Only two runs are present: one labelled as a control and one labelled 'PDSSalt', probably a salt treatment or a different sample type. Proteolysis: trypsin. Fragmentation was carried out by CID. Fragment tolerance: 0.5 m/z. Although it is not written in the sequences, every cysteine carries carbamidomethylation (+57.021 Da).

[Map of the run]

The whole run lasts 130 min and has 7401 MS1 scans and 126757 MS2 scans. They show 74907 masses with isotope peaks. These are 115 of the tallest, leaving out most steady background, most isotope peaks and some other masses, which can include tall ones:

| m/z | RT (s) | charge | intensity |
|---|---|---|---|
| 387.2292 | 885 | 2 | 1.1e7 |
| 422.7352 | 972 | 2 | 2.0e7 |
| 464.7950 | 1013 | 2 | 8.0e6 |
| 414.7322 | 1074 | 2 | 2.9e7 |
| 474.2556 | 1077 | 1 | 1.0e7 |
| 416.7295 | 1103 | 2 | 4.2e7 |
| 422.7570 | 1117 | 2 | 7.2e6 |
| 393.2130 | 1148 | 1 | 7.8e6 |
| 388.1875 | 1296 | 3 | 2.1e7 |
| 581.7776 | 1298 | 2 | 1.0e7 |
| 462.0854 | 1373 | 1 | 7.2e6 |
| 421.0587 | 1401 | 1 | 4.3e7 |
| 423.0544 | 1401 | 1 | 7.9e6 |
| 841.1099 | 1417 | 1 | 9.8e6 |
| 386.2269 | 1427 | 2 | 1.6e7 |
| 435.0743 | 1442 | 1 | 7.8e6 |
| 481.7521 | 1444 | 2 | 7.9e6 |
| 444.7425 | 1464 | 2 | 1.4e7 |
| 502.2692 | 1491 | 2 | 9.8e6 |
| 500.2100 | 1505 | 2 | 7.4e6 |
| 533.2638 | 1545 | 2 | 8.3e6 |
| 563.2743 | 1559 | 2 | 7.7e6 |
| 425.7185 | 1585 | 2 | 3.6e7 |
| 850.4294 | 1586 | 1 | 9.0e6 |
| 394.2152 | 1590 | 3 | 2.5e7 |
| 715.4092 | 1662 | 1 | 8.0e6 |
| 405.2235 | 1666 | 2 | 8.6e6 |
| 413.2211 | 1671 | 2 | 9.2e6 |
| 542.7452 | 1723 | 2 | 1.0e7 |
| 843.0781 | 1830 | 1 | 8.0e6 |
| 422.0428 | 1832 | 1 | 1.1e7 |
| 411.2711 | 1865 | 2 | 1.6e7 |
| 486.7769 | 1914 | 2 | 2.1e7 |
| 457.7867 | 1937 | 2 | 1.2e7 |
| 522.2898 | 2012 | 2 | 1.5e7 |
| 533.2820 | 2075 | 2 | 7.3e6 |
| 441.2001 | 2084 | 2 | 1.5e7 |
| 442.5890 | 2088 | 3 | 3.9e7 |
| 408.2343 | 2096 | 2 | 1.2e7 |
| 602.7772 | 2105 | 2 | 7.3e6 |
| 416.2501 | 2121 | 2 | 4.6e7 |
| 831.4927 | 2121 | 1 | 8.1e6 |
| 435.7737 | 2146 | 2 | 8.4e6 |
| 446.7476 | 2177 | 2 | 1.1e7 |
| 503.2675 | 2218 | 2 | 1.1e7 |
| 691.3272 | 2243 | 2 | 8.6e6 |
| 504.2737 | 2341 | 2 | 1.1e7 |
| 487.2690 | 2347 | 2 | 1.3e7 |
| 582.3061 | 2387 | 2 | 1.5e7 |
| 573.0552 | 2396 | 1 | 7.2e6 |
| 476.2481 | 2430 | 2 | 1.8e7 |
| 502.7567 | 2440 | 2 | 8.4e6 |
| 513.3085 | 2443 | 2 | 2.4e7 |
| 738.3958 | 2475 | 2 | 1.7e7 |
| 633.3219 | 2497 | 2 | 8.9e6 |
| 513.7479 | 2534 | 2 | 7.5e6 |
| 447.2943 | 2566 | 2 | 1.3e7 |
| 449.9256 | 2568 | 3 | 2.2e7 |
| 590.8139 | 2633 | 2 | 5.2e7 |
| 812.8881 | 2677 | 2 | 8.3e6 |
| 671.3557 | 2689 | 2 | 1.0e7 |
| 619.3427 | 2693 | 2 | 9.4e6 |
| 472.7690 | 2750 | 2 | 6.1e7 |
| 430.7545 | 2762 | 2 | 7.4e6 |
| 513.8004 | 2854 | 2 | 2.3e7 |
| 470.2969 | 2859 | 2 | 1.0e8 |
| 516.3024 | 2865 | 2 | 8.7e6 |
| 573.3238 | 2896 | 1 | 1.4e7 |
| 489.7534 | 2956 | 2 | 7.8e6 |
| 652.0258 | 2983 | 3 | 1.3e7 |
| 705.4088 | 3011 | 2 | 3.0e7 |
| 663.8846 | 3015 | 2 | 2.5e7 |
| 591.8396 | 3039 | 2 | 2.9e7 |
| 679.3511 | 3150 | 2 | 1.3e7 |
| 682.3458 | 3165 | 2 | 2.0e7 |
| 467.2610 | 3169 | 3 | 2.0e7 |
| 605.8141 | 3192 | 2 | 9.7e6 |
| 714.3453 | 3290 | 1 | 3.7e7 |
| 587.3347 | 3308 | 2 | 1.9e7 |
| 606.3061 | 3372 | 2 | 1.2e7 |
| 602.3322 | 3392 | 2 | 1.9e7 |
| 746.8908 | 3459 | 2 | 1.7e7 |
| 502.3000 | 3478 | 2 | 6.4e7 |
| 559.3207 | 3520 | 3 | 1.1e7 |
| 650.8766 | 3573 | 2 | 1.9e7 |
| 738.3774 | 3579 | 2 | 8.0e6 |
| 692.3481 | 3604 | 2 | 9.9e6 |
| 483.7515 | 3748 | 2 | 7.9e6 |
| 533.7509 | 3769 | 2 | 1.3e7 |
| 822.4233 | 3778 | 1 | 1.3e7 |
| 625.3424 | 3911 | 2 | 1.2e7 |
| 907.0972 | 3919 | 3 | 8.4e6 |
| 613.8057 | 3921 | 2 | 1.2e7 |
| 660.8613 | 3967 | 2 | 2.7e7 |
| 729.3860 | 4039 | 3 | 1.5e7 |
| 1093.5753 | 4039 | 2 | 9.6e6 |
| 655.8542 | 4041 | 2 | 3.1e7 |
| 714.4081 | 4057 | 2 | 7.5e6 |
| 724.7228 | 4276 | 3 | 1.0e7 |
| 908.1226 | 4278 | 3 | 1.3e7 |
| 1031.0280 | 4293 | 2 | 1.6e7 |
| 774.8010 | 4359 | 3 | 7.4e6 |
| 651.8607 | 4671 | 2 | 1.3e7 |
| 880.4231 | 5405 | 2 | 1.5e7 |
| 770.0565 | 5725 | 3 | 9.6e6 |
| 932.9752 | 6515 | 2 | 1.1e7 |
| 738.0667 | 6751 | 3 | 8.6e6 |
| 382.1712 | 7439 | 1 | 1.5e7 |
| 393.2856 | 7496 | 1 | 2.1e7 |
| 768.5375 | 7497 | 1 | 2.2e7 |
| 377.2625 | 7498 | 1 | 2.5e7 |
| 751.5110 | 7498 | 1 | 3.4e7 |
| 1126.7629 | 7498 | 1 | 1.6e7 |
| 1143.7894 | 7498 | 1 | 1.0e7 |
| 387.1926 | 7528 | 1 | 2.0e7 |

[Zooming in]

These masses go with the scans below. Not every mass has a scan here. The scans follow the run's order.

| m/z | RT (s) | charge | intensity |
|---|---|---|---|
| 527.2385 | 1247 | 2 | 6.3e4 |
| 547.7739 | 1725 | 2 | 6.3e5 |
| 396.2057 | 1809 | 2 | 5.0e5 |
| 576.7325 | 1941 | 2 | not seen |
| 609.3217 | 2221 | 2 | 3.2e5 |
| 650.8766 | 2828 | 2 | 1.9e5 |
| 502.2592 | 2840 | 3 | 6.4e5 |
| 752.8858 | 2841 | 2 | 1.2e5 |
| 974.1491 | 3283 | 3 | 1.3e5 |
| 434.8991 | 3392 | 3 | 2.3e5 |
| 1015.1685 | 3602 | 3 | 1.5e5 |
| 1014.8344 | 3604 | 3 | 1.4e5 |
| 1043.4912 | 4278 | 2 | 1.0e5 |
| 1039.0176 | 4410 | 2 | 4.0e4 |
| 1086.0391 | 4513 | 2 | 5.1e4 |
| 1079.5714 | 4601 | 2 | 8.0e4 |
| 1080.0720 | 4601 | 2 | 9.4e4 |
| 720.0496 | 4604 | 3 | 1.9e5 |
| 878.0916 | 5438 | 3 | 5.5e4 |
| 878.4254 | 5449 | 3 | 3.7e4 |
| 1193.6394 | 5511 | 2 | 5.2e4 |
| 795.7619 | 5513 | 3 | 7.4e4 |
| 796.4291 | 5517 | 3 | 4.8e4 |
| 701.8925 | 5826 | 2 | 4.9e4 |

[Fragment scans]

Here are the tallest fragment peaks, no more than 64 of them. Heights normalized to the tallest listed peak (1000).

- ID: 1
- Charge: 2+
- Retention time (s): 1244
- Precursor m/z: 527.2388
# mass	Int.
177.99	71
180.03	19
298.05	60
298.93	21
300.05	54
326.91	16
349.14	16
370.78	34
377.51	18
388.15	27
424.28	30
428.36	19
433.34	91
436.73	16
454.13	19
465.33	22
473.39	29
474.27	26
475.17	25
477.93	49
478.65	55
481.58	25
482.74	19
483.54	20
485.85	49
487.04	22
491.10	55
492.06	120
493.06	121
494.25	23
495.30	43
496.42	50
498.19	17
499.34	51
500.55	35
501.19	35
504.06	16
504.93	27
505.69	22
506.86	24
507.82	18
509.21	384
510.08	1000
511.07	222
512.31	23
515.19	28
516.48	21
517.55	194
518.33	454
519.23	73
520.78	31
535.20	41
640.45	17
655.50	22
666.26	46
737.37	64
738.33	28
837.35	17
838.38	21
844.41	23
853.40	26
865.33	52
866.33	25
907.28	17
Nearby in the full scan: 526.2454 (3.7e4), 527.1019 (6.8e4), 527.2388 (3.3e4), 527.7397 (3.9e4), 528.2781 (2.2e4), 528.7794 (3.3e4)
Rank 1: STQAMGEAMK
Certainty: 99%
Other possibilities: none close
Annotated peaks:
b3-NH3: 300.05
y3: 349.14
b4: 388.15
y8++: 433.34
b5-H2O: 501.19
precursor-H2O++: 518.33
y5: 535.20
y6: 666.26
y7: 737.37
y7 isotope: 738.33
y8: 865.33
y8 isotope: 866.33
b9: 907.28

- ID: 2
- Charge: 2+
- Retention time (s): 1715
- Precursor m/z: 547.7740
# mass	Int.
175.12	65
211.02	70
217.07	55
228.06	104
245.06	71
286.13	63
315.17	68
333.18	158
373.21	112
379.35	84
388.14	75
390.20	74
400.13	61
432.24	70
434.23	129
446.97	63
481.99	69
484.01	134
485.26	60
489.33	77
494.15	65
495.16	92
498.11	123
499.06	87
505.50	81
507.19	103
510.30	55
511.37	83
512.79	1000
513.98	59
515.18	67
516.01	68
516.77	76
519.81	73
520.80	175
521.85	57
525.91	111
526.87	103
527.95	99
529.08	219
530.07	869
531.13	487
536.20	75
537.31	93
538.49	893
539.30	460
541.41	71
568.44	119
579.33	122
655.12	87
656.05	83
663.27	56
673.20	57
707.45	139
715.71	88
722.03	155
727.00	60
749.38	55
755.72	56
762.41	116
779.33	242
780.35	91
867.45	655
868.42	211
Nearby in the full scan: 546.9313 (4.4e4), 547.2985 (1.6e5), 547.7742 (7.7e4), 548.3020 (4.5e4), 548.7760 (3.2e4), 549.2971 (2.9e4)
Rank 1: VQCQFVTGR
Certainty: 99%
Other possibilities: none close
Annotated peaks:
y1: 175.12
b2: 228.06
y3-H2O: 315.17
y3: 333.18
b3: 388.14
y4: 432.24
y7++: 434.23
precursor-H2O++: 538.49
y5: 579.33
b5: 663.27
y6: 707.45
b6: 762.41
y7: 867.45
y7 isotope: 868.42

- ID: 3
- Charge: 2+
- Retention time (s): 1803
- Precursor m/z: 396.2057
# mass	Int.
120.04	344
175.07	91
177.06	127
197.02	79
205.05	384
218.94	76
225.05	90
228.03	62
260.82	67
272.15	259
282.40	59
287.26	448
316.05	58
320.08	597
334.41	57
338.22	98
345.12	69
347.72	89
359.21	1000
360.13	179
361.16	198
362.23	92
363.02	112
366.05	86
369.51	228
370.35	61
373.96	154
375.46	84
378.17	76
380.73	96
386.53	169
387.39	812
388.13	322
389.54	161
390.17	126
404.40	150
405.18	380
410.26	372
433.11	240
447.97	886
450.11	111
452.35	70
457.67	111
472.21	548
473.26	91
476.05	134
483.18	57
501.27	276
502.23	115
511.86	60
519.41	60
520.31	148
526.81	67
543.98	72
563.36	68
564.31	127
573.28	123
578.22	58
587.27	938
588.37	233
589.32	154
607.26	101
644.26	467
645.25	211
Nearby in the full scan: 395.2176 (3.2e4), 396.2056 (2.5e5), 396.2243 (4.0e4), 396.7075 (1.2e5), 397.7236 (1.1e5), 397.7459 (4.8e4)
Rank 1: FGDLSPR
Certainty: 95%
Other possibilities: none close
Annotated peaks:
y1: 175.07
a2: 177.06
b2: 205.05
y2: 272.15
b3: 320.08
y3: 359.21
y3 isotope: 360.13
precursor-H2O++: 387.39
precursor-NH3++: 388.13
b4: 433.11
y4: 472.21
y4 isotope: 473.26
b5: 520.31
y5: 587.27
y5 isotope: 588.37
y6: 644.26
y6 isotope: 645.25

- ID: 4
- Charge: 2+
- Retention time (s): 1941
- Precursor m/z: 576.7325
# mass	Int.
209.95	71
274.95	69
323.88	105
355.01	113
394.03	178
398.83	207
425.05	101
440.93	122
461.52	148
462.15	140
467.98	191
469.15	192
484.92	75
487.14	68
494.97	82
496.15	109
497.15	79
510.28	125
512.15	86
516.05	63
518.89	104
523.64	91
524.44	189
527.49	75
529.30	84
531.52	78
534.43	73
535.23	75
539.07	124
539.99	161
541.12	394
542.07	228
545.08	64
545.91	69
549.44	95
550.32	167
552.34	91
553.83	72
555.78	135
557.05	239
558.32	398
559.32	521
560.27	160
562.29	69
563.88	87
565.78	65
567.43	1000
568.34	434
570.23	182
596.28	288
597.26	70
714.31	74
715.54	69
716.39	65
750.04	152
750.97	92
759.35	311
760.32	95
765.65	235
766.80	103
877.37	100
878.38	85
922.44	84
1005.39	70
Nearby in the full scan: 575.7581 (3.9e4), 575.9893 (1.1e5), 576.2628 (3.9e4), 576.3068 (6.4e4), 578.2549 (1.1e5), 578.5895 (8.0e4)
Rank 1: DDYYGNSYR
Certainty: 99%
Other possibilities: none close
Annotated peaks:
b3: 394.03
y3: 425.05
y4 or b4-H2O: 539.07
b4: 557.05
precursor-H2O++: 567.43
y5: 596.28
y5 isotope: 597.26
y6: 759.35
y6 isotope: 760.32
y7: 922.44

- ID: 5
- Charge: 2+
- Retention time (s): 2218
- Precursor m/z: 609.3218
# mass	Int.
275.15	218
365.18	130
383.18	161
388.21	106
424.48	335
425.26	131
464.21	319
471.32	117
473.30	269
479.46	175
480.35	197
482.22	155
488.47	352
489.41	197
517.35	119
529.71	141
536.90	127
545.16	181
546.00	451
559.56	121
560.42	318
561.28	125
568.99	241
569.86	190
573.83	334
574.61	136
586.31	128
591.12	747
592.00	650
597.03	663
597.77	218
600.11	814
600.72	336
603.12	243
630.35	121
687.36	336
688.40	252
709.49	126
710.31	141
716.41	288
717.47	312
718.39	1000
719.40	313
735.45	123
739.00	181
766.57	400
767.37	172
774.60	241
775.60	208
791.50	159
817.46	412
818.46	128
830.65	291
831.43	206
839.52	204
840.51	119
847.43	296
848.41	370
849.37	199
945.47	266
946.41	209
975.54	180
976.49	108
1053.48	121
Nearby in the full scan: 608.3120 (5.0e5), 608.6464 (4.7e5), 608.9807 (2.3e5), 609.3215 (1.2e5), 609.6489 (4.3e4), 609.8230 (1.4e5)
Rank 1: ELGTVDTNQLK
Certainty: 99%
Other possibilities: none close
Annotated peaks:
b4-H2O: 383.18
y3: 388.21
b5-H2O: 482.22
y9++: 488.47
y5-NH3: 586.31
precursor-H2O++: 600.11
b7: 716.41
y6: 718.39
y6 isotope: 719.40
y7: 817.46
y7 isotope: 818.46
y9: 975.54
y9 isotope: 976.49
b10-H2O: 1053.48

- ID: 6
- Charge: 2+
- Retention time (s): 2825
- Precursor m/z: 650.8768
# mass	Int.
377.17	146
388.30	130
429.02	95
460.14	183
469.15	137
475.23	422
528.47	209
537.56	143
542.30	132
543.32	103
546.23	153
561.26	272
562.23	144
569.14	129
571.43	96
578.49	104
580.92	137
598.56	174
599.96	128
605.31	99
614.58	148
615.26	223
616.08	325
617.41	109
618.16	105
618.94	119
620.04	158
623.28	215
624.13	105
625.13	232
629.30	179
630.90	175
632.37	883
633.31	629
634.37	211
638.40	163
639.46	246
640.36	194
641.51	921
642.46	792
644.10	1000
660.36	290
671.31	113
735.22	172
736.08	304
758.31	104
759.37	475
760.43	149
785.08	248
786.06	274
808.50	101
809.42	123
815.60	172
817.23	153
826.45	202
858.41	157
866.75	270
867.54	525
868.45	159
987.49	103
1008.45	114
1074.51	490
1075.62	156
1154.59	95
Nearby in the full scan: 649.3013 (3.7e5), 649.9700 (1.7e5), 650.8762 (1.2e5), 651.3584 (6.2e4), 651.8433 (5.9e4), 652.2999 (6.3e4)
Rank 1: ILSEVVNASIQK
Certainty: 99%
Other possibilities: none close
Annotated peaks:
y3: 388.30
y4: 475.23
b5: 542.30
y5: 546.23
b6-H2O: 623.28
b6-H2O isotope: 624.13
y6: 660.36
y7: 759.37
y7 isotope: 760.43
b8-H2O: 808.50
b8-NH3: 809.42
b8: 826.45
y8: 858.41
y9: 987.49
b10-H2O: 1008.45
y10: 1074.51
y10 isotope: 1075.62
b11: 1154.59

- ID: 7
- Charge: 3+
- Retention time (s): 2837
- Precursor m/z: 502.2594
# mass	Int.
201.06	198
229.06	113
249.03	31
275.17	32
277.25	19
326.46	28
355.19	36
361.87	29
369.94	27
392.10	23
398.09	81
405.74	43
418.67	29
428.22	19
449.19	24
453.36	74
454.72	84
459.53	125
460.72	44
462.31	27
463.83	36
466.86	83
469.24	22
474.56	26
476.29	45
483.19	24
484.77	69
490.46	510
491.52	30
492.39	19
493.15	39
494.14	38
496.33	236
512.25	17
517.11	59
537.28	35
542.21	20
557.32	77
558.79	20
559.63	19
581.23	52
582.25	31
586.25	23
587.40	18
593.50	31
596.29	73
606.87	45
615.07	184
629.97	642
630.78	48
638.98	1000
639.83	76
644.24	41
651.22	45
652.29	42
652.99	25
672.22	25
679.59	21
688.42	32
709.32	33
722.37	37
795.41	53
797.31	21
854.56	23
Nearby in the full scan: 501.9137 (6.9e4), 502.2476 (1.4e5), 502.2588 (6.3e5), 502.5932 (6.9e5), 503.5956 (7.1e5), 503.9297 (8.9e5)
Rank 1: DLDKLPTANFDQK
Certainty: 99%
Other possibilities: none close
Annotated peaks:
a2: 201.06
b2: 229.06
y2: 275.17
y6++: 361.87
precursor-H2O+++: 496.33
y4: 537.28
y11-H2O++: 629.97
y11++: 638.98
y5: 651.22
y6: 722.37
b8: 854.56

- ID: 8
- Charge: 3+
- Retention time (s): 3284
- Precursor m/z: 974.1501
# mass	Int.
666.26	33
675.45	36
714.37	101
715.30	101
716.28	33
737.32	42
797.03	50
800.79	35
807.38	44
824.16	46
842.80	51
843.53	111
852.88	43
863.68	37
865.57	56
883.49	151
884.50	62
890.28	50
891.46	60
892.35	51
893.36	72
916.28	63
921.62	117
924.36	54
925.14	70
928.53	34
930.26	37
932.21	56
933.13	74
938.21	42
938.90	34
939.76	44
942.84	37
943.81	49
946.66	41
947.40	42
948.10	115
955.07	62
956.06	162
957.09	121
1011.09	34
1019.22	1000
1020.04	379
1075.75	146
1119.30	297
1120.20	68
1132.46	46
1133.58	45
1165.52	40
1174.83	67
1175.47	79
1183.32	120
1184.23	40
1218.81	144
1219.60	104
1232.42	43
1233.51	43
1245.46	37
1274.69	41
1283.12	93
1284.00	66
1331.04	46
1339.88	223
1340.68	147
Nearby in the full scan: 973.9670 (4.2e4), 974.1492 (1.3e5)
Rank 1: LQLEAQSIPNTTHPDVPVGDEESSVTR via the M+1 peak
Certainty: 90%
Other possibilities: none close
Annotated peaks:
y7: 807.38
b8: 883.49
b8 isotope: 884.50
b17++: 921.62
y19++: 1019.22
y20++: 1075.75
y21++: 1119.30
y11: 1175.47
y22++: 1183.32
y23++: 1218.81
y24++: 1283.12
y25++: 1339.88

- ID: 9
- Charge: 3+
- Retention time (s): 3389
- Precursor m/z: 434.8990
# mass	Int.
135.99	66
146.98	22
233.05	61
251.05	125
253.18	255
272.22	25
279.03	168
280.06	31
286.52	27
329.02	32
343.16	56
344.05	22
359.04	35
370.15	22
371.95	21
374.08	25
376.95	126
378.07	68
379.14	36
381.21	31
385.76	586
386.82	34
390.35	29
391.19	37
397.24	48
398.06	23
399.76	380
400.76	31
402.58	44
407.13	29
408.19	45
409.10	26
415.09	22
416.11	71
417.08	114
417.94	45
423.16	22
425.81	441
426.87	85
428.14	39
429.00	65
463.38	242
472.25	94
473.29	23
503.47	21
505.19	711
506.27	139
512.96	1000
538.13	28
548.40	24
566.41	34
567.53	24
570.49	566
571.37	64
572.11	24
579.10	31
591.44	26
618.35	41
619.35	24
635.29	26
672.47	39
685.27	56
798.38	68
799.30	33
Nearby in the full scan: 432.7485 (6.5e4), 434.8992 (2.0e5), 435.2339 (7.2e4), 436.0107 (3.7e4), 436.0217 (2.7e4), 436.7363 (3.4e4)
Rank 1: YDVGHLIPGGFK
Certainty: 99%
Other possibilities: none close
Annotated peaks:
y1: 146.98
a2: 251.05
y5++: 253.18
b2: 279.03
b6++: 343.16
b7++: 399.76
y4: 408.19
b4-H2O: 417.08
b4-H2O isotope: 417.94
y9++: 463.38
y5: 505.19
y5 isotope: 506.27
y10++: 512.96
y11++: 570.49
b5: 572.11
y6: 618.35
b6: 685.27
b7: 798.38
b7 isotope: 799.30

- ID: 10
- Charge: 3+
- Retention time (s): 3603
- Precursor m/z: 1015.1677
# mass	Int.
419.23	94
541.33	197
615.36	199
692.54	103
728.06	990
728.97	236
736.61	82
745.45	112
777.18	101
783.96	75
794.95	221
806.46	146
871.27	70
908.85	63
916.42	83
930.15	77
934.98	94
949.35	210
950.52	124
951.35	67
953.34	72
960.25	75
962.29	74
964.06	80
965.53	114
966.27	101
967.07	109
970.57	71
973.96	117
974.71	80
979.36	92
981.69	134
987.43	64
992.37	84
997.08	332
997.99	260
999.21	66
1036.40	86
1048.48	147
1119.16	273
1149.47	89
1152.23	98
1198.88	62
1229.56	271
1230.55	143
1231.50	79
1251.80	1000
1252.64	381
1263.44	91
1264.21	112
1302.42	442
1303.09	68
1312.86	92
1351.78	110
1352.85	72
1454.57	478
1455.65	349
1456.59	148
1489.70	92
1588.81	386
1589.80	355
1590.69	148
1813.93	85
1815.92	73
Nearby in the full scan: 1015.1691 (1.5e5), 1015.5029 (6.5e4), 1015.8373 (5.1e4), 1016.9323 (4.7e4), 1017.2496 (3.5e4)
Rank 1: AVAVVTPPAPAAEGEEVPQPEEEQVVDER via the M+1 peak
Certainty: 90%
Other possibilities: none close
Annotated peaks:
y3: 419.23
b6: 541.33
y10++: 615.36
y12++: 728.06
b16-H2O++: 736.61
y6 or b16++: 745.45
b17++: 794.95
b9: 806.46
y16++: 934.98
b11: 974.71
y20++: 1119.16
b23++: 1149.47
y10: 1229.56
y10 isotope: 1230.55
y23++: 1251.80
b25++: 1263.44
y24++: 1302.42
b26++: 1312.86
y25++: 1351.78
y12: 1454.57
y12 isotope: 1455.65
b16: 1489.70
b17: 1588.81
b17 isotope: 1589.80
b19: 1813.93

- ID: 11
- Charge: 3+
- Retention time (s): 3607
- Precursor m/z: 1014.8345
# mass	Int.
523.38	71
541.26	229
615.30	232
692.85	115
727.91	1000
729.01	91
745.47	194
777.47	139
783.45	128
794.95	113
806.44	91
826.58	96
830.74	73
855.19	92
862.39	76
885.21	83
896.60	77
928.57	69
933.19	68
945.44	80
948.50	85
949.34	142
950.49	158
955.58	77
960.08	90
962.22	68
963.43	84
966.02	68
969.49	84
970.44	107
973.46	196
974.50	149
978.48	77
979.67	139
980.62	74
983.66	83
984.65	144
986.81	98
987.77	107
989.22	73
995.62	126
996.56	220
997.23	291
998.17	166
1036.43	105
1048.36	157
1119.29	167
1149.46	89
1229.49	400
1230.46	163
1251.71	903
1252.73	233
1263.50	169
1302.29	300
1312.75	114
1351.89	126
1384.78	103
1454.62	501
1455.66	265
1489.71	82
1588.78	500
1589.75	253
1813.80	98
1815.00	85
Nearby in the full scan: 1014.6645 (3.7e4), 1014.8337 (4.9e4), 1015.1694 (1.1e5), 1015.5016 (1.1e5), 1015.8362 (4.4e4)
Rank 1: AVAVVTPPAPAAEGEEVPQPEEEQVVDER
Certainty: 90%
Other possibilities: none close
Annotated peaks:
b6: 541.26
y10++: 615.30
y12++: 727.91
b16++ or y6: 745.47
y13++: 777.47
b17++: 794.95
b9: 806.44
y20++: 1119.29
b23++: 1149.46
y10: 1229.49
y10 isotope: 1230.46
y23++: 1251.71
b25++: 1263.50
y24++: 1302.29
b26++: 1312.75
y25++: 1351.89
y12: 1454.62
y12 isotope: 1455.66
b16: 1489.71
b17: 1588.78
b17 isotope: 1589.75
b19: 1813.80

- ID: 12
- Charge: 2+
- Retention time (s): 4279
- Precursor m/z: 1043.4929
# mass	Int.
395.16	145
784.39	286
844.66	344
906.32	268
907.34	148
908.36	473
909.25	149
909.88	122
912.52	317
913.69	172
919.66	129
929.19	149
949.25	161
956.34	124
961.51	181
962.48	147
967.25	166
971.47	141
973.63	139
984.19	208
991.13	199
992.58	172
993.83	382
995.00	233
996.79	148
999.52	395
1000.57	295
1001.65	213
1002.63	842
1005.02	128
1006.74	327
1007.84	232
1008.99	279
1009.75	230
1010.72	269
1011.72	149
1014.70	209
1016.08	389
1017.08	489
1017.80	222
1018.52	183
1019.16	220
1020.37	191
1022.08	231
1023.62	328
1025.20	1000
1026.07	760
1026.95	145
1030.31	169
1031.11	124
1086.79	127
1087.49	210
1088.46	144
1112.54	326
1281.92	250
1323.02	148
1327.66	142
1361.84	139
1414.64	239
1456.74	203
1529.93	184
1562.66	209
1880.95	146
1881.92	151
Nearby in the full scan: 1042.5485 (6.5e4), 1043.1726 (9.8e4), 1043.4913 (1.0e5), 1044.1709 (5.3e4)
Rank 1: LEEGDQSSQLSQFLEGYR
Certainty: 90%
Other possibilities: none close
Annotated peaks:
y3: 395.16
y6: 784.39
y7: 912.52
y7 isotope: 913.69
b9-H2O: 956.34
y8: 999.52
y8 isotope: 1000.57
b10: 1087.49
b10 isotope: 1088.46
y9: 1112.54
y11: 1327.66
y12: 1414.64
b14: 1562.66

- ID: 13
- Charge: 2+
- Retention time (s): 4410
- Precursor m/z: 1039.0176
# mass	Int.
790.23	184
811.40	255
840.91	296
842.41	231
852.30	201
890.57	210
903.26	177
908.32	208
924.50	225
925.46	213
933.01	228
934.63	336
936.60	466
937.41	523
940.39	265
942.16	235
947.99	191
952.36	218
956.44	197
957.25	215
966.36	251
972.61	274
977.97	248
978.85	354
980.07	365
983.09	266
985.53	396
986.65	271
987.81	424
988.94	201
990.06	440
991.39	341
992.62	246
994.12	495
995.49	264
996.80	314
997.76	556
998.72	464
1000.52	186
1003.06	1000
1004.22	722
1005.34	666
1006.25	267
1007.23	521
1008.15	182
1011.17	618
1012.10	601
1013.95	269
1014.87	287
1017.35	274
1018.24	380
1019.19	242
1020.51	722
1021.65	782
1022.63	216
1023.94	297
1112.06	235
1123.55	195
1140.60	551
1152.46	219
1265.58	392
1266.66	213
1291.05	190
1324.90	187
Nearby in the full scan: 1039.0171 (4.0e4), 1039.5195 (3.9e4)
Rank 1: AHLFDNILSEPEFLSDTK via the M+1 peak
Certainty: 70%
Other possibilities: none close
Annotated peaks:
b7: 811.40
b8: 924.50
y16++: 934.63
y8: 936.60
y17++: 1003.06
b10-NH3: 1123.55
b10: 1140.60
y10: 1152.46
y11: 1265.58
y11 isotope: 1266.66

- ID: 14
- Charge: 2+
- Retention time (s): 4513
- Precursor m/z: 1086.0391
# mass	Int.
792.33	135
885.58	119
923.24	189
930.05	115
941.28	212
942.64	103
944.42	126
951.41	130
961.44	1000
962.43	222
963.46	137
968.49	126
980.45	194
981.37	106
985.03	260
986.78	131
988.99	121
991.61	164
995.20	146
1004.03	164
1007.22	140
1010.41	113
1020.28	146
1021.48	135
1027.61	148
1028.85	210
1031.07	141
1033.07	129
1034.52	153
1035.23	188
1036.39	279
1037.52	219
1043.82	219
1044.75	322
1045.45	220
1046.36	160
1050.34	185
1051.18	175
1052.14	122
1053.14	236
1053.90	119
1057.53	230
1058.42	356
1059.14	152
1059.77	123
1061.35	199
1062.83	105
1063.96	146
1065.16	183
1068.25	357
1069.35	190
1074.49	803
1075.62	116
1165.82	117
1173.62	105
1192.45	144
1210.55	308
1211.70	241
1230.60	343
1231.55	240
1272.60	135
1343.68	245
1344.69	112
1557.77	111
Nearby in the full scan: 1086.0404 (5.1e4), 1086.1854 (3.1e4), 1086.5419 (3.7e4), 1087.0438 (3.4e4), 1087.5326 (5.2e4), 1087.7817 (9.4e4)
Rank 1: ETGYYDVLGVIPTASESEIK
Certainty: 90%
Other possibilities: none close
Annotated peaks:
b8: 941.28
y17++: 942.64
y9-NH3: 944.42
y9: 961.44
y9 isotope: 962.43
b9-H2O: 980.45
b9-H2O isotope: 981.37
y10-NH3: 1057.53
y10: 1074.49
y10 isotope: 1075.62
y11: 1173.62
b11: 1210.55
b11 isotope: 1211.70
y12: 1230.60
y12 isotope: 1231.55
y13: 1343.68
y13 isotope: 1344.69
y15: 1557.77

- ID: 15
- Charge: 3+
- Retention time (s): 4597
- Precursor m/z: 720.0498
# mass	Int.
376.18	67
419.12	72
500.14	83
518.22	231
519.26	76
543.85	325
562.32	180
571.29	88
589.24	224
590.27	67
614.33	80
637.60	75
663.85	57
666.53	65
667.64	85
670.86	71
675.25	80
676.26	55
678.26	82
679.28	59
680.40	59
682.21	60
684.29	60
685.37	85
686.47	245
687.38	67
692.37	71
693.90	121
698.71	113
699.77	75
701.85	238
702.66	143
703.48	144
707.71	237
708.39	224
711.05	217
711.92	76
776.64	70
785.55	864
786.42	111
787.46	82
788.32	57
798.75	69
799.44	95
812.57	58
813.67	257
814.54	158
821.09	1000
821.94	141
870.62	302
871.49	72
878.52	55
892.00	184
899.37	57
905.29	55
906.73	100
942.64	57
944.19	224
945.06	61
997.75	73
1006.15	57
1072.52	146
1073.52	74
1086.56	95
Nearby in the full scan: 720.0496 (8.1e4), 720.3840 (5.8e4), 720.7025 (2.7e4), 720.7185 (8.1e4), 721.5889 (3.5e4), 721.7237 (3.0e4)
Rank 1: SALFVAPTPGMPVSQIWTQK
Certainty: 99%
Other possibilities: none close
Annotated peaks:
y3: 376.18
b4: 419.12
b5: 518.22
b5 isotope: 519.26
y9++: 543.85
y4: 562.32
b6-H2O: 571.29
b6: 589.24
b6 isotope: 590.27
y5: 675.25
b14++: 678.26
y12++ or b7: 686.47
y14++: 785.55
y15++: 821.09
y16++: 870.62
b17++: 892.00
b18++: 942.64
y17++: 944.19
b11: 1072.52
b11 isotope: 1073.52
y9: 1086.56

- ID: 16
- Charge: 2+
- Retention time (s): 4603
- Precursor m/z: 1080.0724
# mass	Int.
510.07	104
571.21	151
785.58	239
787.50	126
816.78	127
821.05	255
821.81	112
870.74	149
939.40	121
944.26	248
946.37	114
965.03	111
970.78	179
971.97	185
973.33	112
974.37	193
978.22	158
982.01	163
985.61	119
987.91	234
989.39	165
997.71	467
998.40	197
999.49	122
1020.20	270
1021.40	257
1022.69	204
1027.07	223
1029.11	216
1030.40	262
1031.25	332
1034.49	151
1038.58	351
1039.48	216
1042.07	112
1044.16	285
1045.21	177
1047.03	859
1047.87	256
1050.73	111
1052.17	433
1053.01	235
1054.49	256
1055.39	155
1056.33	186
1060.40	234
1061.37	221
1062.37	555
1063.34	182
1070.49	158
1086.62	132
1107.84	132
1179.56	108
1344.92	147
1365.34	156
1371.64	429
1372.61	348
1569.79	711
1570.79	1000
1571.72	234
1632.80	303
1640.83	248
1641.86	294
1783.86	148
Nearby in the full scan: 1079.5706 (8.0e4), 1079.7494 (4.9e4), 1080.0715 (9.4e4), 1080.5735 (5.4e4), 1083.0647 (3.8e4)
Rank 1: SALFVAPTPGMPVSQIWTQK via the M+1 peak
Certainty: 85%
Other possibilities: none close
Annotated peaks:
b6-H2O: 571.21
b8: 787.50
y15++: 821.05
y16++: 870.74
y17++: 944.26
y8: 989.39
b11-H2O: 1054.49
b11-H2O isotope: 1055.39
precursor-H2O++: 1070.49
y9: 1086.62
y12: 1371.64
y12 isotope: 1372.61
y14: 1569.79
y15: 1640.83
y15 isotope: 1641.86

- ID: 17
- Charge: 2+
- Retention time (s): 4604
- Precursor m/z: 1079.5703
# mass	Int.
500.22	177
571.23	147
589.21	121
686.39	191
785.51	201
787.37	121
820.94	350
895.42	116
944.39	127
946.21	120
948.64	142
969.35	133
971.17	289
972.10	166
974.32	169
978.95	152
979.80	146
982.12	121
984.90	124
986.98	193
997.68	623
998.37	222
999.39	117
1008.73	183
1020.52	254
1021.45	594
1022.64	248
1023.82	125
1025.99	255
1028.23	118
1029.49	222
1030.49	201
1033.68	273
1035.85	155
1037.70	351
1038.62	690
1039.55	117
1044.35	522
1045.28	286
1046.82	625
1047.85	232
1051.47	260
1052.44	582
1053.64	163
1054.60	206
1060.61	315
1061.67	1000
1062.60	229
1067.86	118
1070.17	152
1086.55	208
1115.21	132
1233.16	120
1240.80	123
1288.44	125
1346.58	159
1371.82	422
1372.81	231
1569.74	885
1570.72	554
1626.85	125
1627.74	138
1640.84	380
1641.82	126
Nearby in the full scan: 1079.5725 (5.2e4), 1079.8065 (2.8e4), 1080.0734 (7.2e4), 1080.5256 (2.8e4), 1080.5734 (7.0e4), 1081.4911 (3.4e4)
Same neutral mass as scan 15, in a different charge state and at about the same time. Recurring here: that scan's b6, y9 and y15++.
Rank 1: SALFVAPTPGMPVSQIWTQK
Certainty: 90%
Other possibilities: none close
Annotated peaks:
b5-H2O: 500.22
b6-H2O: 571.23
b6: 589.21
b7: 686.39
y14++ or y6-H2O: 785.51
b8: 787.37
y15++: 820.94
b11-H2O: 1054.60
y9: 1086.55
y12: 1371.82
y12 isotope: 1372.81
y14: 1569.74
y14 isotope: 1570.72
y15: 1640.84
y15 isotope: 1641.82

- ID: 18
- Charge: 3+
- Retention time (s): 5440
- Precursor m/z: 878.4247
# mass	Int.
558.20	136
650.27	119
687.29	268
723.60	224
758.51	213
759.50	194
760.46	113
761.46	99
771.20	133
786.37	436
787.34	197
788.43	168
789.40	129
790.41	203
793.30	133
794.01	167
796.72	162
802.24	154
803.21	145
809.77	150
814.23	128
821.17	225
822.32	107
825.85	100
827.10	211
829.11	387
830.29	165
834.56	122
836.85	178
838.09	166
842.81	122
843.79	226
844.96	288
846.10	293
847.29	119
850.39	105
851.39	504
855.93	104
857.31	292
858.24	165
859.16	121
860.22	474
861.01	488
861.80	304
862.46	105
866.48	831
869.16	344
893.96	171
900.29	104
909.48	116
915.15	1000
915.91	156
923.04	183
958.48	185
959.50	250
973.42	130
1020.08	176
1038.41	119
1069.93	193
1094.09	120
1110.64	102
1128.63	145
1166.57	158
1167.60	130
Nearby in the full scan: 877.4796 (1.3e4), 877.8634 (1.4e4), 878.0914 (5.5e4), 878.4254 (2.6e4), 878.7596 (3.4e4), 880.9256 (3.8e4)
Rank 1: YACVTYADLFQLASATAVEEAGGPK via the M+1 peak
Certainty: 90%
Other possibilities: none close
Annotated peaks:
y6: 558.20
y7: 687.29
b12++: 723.60
y8: 786.37
y8 isotope: 787.34
b15-H2O++ or b7: 829.11
y17++: 844.96
y9: 857.31
y9 isotope: 858.24
b17-H2O++: 915.15
y10: 958.48
b18++: 973.42
y21++: 1069.93
b22++: 1166.57

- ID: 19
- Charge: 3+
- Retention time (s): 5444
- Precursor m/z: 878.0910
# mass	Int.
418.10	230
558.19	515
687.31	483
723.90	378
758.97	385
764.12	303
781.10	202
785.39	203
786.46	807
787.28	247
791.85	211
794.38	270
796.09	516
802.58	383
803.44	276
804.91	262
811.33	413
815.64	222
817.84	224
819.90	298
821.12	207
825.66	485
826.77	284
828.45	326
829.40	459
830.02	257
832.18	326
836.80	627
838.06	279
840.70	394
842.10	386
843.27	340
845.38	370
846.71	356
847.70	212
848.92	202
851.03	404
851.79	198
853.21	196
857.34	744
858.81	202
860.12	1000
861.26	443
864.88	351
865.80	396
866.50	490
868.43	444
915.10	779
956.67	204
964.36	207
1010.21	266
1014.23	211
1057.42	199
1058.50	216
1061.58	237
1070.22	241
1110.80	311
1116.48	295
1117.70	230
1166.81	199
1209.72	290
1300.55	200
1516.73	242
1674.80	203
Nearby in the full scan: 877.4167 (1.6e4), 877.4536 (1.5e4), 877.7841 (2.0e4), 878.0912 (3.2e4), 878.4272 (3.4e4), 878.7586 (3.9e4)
Rank 1: YACVTYADLFQLASATAVEEAGGPK
Certainty: 90%
Other possibilities: none close
Annotated peaks:
y6: 558.19
y7: 687.31
b13++: 758.97
y8: 786.46
y8 isotope: 787.28
b14++: 802.58
b7-H2O: 811.33
b7: 829.40
b15++: 838.06
y17++: 845.38
y9: 857.34
b17-H2O++: 915.10
b18-H2O++: 964.36
b9: 1057.42
y21++: 1070.22
y12: 1116.48
b22++: 1166.81
y14: 1300.55
b13: 1516.73
b15: 1674.80

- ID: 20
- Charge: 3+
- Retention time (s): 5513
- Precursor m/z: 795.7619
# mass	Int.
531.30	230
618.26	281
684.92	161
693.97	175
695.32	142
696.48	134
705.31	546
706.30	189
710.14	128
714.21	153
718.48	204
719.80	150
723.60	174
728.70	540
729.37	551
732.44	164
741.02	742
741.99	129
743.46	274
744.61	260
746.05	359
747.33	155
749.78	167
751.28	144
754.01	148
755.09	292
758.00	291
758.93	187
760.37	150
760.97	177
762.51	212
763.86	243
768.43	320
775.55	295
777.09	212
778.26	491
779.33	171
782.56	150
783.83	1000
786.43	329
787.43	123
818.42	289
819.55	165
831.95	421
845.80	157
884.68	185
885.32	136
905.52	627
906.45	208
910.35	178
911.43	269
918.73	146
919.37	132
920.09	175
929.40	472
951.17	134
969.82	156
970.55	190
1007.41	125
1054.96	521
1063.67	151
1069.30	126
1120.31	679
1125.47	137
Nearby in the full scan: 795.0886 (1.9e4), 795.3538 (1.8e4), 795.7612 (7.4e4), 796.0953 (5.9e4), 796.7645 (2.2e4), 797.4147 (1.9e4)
Rank 1: ELGFTFSFPVNQLSISSGTLIK
Certainty: 99%
Other possibilities: none close
Annotated peaks:
y5: 531.30
y6: 618.26
b6: 695.32
y7: 705.31
y7 isotope: 706.30
y14++: 729.37
b13++: 741.02
y8: 818.42
y8 isotope: 819.55
b15-H2O++: 831.95
b16++: 884.68
y9: 905.52
y9 isotope: 906.45
b8: 929.40
b21++: 1120.31
b10: 1125.47

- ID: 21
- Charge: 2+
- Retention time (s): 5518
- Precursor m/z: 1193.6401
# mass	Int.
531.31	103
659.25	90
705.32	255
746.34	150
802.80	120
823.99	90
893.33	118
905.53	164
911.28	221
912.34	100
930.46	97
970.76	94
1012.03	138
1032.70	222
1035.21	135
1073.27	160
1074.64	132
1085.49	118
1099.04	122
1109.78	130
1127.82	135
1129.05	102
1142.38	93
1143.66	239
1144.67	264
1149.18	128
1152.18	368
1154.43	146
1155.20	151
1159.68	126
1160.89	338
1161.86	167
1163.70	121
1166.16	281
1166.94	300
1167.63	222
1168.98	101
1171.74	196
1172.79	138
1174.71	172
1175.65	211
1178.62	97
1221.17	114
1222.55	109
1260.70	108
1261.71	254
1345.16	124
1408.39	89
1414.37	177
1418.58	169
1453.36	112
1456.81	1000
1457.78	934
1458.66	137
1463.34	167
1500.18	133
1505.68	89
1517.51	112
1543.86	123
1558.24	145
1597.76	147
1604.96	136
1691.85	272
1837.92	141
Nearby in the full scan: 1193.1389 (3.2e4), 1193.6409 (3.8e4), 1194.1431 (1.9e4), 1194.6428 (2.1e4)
Rank 1: ELGFTFSFPVNQLSISSGTLIK via the M+1 peak
Certainty: 60%
Other possibilities: ELGFTFSFPVN[Deamidated]QLSISSGTLIK, 20%; ELGFTFSFPVNQ[Deamidated]LSISSGTLIK, 5%
Annotated peaks (best match):
y5: 531.31
y7: 705.32
y9: 905.53
b8-H2O: 911.28
b8-H2O isotope: 912.34
b11-NH3: 1222.55
y12: 1260.70
y14: 1456.81
y14 isotope: 1457.78
y17 or b17-NH3: 1837.92

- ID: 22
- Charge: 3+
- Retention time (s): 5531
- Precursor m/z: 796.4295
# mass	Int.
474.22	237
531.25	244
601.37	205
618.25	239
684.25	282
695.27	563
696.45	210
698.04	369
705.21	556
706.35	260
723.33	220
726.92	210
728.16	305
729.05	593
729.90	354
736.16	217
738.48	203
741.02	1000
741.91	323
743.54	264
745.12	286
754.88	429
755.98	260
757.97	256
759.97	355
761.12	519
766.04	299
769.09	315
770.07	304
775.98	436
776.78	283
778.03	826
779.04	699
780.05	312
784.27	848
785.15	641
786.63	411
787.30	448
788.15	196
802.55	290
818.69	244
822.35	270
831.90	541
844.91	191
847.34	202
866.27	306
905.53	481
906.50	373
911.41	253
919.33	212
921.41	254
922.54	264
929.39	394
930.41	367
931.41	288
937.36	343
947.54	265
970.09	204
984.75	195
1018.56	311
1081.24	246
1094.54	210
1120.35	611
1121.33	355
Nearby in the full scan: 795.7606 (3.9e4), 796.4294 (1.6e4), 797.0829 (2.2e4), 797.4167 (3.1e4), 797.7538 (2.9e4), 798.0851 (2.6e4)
Rank 1: ELGFTFSFPVNQLSISSGTLIK via the M+2 peak
Certainty: 99%
Other possibilities: none close
Annotated peaks:
y4: 474.22
y5: 531.25
y6-NH3: 601.37
y6: 618.25
b12++: 684.25
b6: 695.27
b6 isotope: 696.45
y7: 705.21
y7 isotope: 706.35
y14++: 729.05
b13++: 741.02
b14++: 784.27
y15++: 802.55
y9: 905.53
b8-H2O: 911.41
b8: 929.39
b18-H2O++: 947.54
y18++: 970.09
y10: 1018.56
b21++: 1120.35

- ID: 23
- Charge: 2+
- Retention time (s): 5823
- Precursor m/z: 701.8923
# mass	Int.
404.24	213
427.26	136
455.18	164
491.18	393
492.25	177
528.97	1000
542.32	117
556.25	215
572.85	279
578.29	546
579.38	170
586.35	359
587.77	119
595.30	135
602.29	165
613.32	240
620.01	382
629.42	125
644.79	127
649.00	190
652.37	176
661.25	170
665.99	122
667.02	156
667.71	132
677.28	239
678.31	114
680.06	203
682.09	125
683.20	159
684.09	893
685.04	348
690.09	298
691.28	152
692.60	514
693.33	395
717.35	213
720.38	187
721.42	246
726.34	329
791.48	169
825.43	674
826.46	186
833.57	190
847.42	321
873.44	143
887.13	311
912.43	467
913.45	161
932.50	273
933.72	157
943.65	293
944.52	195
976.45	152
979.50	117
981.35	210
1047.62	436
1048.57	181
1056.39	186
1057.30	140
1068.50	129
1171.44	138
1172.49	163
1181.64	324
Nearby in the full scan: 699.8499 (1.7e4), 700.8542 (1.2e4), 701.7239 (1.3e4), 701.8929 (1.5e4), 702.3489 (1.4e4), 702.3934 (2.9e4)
Rank 1: [Acetyl]-ATVLEGLVSSSLGK
Certainty: 99%
Other possibilities: none close
Annotated peaks:
y4: 404.24
b4: 427.26
y5: 491.18
y5 isotope: 492.25
b5: 556.25
y6: 578.29
y6 isotope: 579.38
b6-H2O or y12++: 595.30
b6: 613.32
y7: 677.28
y7 isotope: 678.31
precursor-H2O++: 692.60
b7: 726.34
b8: 825.43
b8 isotope: 826.46
y9: 847.42
b9: 912.43
b9 isotope: 913.45
y10: 976.45
b11-H2O: 1068.50

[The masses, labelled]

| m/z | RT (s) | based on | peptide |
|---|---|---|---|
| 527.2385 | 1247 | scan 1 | STQAMGEAMK |
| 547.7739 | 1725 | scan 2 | VQCQFVTGR |
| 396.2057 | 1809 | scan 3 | FGDLSPR |
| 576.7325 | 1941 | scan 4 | DDYYGNSYR |
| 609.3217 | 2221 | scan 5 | ELGTVDTNQLK |
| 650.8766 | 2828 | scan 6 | ILSEVVNASIQK |
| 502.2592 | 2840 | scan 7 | DLDKLPTANFDQK |
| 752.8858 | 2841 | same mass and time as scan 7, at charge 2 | DLDKLPTANFDQK |
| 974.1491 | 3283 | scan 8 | LQLEAQSIPNTTHPDVPVGDEESSVTR via the M+1 peak |
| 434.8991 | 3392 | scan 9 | YDVGHLIPGGFK |
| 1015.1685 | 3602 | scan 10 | AVAVVTPPAPAAEGEEVPQPEEEQVVDER via the M+1 peak |
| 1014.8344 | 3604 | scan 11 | AVAVVTPPAPAAEGEEVPQPEEEQVVDER |
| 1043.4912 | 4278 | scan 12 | LEEGDQSSQLSQFLEGYR |
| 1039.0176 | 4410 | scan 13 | AHLFDNILSEPEFLSDTK via the M+1 peak (uncertain) |
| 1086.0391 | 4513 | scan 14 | ETGYYDVLGVIPTASESEIK |
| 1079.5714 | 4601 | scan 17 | SALFVAPTPGMPVSQIWTQK |
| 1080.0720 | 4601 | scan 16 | SALFVAPTPGMPVSQIWTQK via the M+1 peak |
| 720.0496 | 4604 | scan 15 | SALFVAPTPGMPVSQIWTQK |
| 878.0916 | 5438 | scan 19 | YACVTYADLFQLASATAVEEAGGPK |
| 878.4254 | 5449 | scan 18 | YACVTYADLFQLASATAVEEAGGPK via the M+1 peak |
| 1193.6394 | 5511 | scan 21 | ELGFTFSFPVNQLSISSGTLIK via the M+1 peak (uncertain) |
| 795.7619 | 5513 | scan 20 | ELGFTFSFPVNQLSISSGTLIK |
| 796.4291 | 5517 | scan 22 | ELGFTFSFPVNQLSISSGTLIK via the M+2 peak |
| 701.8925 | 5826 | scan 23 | [Acetyl]-ATVLEGLVSSSLGK |